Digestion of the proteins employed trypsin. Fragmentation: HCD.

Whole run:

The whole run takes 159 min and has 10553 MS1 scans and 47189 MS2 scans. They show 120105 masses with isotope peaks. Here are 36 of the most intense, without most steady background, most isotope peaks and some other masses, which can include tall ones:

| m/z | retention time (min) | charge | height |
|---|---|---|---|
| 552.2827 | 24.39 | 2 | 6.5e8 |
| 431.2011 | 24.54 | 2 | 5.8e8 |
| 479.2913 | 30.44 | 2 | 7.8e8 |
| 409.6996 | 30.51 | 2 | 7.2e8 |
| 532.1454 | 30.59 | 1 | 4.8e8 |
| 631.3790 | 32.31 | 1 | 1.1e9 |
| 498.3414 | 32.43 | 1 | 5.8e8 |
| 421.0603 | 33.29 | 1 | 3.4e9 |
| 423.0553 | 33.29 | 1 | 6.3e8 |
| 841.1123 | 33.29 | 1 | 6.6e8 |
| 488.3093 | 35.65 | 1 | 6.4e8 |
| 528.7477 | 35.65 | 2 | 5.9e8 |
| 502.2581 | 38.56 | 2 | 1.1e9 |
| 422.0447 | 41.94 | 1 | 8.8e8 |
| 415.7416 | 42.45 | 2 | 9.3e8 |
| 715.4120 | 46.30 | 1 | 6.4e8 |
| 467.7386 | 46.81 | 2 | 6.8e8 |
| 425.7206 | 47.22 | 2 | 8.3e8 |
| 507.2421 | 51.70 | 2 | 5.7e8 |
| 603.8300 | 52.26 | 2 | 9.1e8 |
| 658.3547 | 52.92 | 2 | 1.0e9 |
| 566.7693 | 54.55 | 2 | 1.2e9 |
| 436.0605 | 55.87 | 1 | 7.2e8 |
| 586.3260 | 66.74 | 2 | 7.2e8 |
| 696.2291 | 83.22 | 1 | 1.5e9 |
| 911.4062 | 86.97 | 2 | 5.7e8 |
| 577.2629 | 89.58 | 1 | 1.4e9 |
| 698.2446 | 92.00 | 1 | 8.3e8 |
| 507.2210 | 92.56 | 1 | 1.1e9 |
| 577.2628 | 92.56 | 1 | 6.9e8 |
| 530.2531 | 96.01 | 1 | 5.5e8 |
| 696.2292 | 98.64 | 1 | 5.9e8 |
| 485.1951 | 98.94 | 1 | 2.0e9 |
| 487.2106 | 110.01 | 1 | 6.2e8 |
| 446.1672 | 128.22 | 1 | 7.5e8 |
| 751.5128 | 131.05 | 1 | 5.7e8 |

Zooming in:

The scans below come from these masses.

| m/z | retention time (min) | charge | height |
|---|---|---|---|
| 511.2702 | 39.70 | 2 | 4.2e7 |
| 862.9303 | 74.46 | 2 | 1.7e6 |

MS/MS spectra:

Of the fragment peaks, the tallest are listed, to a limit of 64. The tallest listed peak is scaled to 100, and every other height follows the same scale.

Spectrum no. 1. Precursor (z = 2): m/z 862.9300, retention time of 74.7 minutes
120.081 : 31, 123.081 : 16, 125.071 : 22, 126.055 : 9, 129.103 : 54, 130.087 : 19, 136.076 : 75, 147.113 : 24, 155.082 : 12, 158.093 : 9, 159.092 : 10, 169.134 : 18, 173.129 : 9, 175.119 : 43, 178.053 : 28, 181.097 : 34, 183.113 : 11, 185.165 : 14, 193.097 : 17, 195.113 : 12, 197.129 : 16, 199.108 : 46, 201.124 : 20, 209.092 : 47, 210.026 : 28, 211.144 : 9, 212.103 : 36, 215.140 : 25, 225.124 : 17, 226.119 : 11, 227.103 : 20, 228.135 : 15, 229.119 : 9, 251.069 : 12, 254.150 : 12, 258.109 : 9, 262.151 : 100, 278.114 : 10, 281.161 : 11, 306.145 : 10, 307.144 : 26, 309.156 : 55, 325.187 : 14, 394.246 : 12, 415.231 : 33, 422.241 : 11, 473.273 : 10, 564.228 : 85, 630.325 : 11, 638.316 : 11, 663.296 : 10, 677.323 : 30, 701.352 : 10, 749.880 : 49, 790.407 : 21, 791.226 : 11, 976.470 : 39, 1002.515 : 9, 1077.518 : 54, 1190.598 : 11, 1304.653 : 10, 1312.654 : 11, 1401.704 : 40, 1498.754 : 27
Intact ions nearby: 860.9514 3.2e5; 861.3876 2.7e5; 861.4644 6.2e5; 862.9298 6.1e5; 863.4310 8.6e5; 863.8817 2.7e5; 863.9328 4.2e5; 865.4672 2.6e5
Sequence: EPPPNLTDAISNVDSR
How sure: 99%
Not ruled out: n/a
Fragment ions:
mz,ion
175.119,y1
262.151,y2
677.323,y6
790.407,y7
976.470,y9
1077.518,y10
1190.598,y11
1304.653,y12
1401.704,y13
701.352,y13^2
1498.754,y14
749.880,y14^2
227.103,b2
158.093,y1-NH3
209.092,b2-H2O
306.145,b3-H2O
630.325,b6-H2O
199.108,a2
309.156,internal-PPN
325.187,internal-PNL
422.241,internal-PPNL
638.316,internal-PPNLTD

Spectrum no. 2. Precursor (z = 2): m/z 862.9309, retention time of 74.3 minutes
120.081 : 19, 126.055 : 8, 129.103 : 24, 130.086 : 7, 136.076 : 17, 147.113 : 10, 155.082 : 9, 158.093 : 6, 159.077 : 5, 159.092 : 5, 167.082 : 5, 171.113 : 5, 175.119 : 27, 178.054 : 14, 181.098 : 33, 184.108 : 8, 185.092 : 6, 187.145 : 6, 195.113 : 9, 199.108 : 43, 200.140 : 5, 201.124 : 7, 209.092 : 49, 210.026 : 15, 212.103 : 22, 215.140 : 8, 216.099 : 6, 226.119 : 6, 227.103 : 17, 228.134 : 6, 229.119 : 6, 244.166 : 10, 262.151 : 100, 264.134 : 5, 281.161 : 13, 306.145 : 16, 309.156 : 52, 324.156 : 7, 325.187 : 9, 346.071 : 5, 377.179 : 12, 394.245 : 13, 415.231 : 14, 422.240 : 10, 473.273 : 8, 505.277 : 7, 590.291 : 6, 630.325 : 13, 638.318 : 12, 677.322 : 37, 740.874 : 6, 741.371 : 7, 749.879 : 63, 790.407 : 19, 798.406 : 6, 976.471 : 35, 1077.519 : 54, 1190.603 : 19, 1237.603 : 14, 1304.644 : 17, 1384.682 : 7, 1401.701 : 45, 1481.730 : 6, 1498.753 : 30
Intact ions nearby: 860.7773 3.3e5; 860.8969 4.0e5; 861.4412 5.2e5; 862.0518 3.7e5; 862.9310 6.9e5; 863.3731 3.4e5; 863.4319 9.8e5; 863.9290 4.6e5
Same precursor as scan 1 and at about the same time. Recurring here: scan 1's y7, y9, y10, y11, y12, y13, y14 and y14^2.
Sequence: EPPPNLTDAISNVDSR
How sure: 99%
Not ruled out: n/a
Fragment ions:
mz,ion
175.119,y1
262.151,y2
377.179,y3
590.291,y5
677.322,y6
790.407,y7
976.471,y9
1077.519,y10
1190.603,y11
1304.644,y12
1401.701,y13
1498.753,y14
749.879,y14^2
798.406,y15^2
227.103,b2
324.156,b3
158.093,y1-NH3
1384.682,y13-NH3
1481.730,y14-NH3
740.874,y14-H2O^2
741.371,y14-NH3^2
209.092,b2-H2O
306.145,b3-H2O
630.325,b6-H2O
199.108,a2
184.108,internal-PN-CO
187.145,internal-LT-CO
195.113,internal-PP
200.140,internal-NL-CO
201.124,internal-IS
212.103,internal-PN
215.140,internal-LT
228.134,internal-NL
309.156,internal-PPN
325.187,internal-PNL
422.240,internal-PPNL
638.318,internal-PPNLTD

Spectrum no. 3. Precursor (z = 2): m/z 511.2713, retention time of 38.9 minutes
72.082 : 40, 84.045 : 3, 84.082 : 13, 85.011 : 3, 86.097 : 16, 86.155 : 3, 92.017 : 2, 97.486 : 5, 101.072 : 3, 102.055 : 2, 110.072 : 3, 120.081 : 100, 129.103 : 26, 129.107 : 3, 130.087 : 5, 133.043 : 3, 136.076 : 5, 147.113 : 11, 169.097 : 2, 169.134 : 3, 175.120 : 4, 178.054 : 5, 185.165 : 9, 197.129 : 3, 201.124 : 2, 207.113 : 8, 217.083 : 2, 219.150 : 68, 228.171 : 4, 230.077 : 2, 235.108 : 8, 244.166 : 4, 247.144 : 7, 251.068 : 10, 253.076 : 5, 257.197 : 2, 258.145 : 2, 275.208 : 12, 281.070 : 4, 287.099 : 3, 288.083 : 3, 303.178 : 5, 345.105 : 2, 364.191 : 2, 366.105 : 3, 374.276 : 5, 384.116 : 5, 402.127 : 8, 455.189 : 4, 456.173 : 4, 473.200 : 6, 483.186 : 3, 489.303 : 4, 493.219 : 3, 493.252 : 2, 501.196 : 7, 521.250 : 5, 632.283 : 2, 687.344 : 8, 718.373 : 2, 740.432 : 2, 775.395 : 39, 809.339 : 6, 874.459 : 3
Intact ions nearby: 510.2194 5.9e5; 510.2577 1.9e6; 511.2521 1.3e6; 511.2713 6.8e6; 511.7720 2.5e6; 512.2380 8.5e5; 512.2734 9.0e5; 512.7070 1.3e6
Sequence: FVGGGDDVKK
How sure: 99%
Not ruled out: n/a
Fragment ions:
mz,ion
147.113,y1
275.208,y2
374.276,y3
489.303,y4
718.373,y7
775.395,y8
874.459,y9
247.144,b2
129.103,y1-H2O
130.087,y1-NH3
257.197,y2-H2O
219.150,a2
228.171,internal-VK
230.077,internal-GGD
287.099,internal-GGGD
288.083,internal-GDD
345.105,internal-GGDD
72.082,imm V
84.082,imm K-NH3
120.081,imm F

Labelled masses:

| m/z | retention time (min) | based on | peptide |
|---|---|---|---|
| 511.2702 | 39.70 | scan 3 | FVGGGDDVKK |
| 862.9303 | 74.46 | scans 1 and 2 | EPPPNLTDAISNVDSR |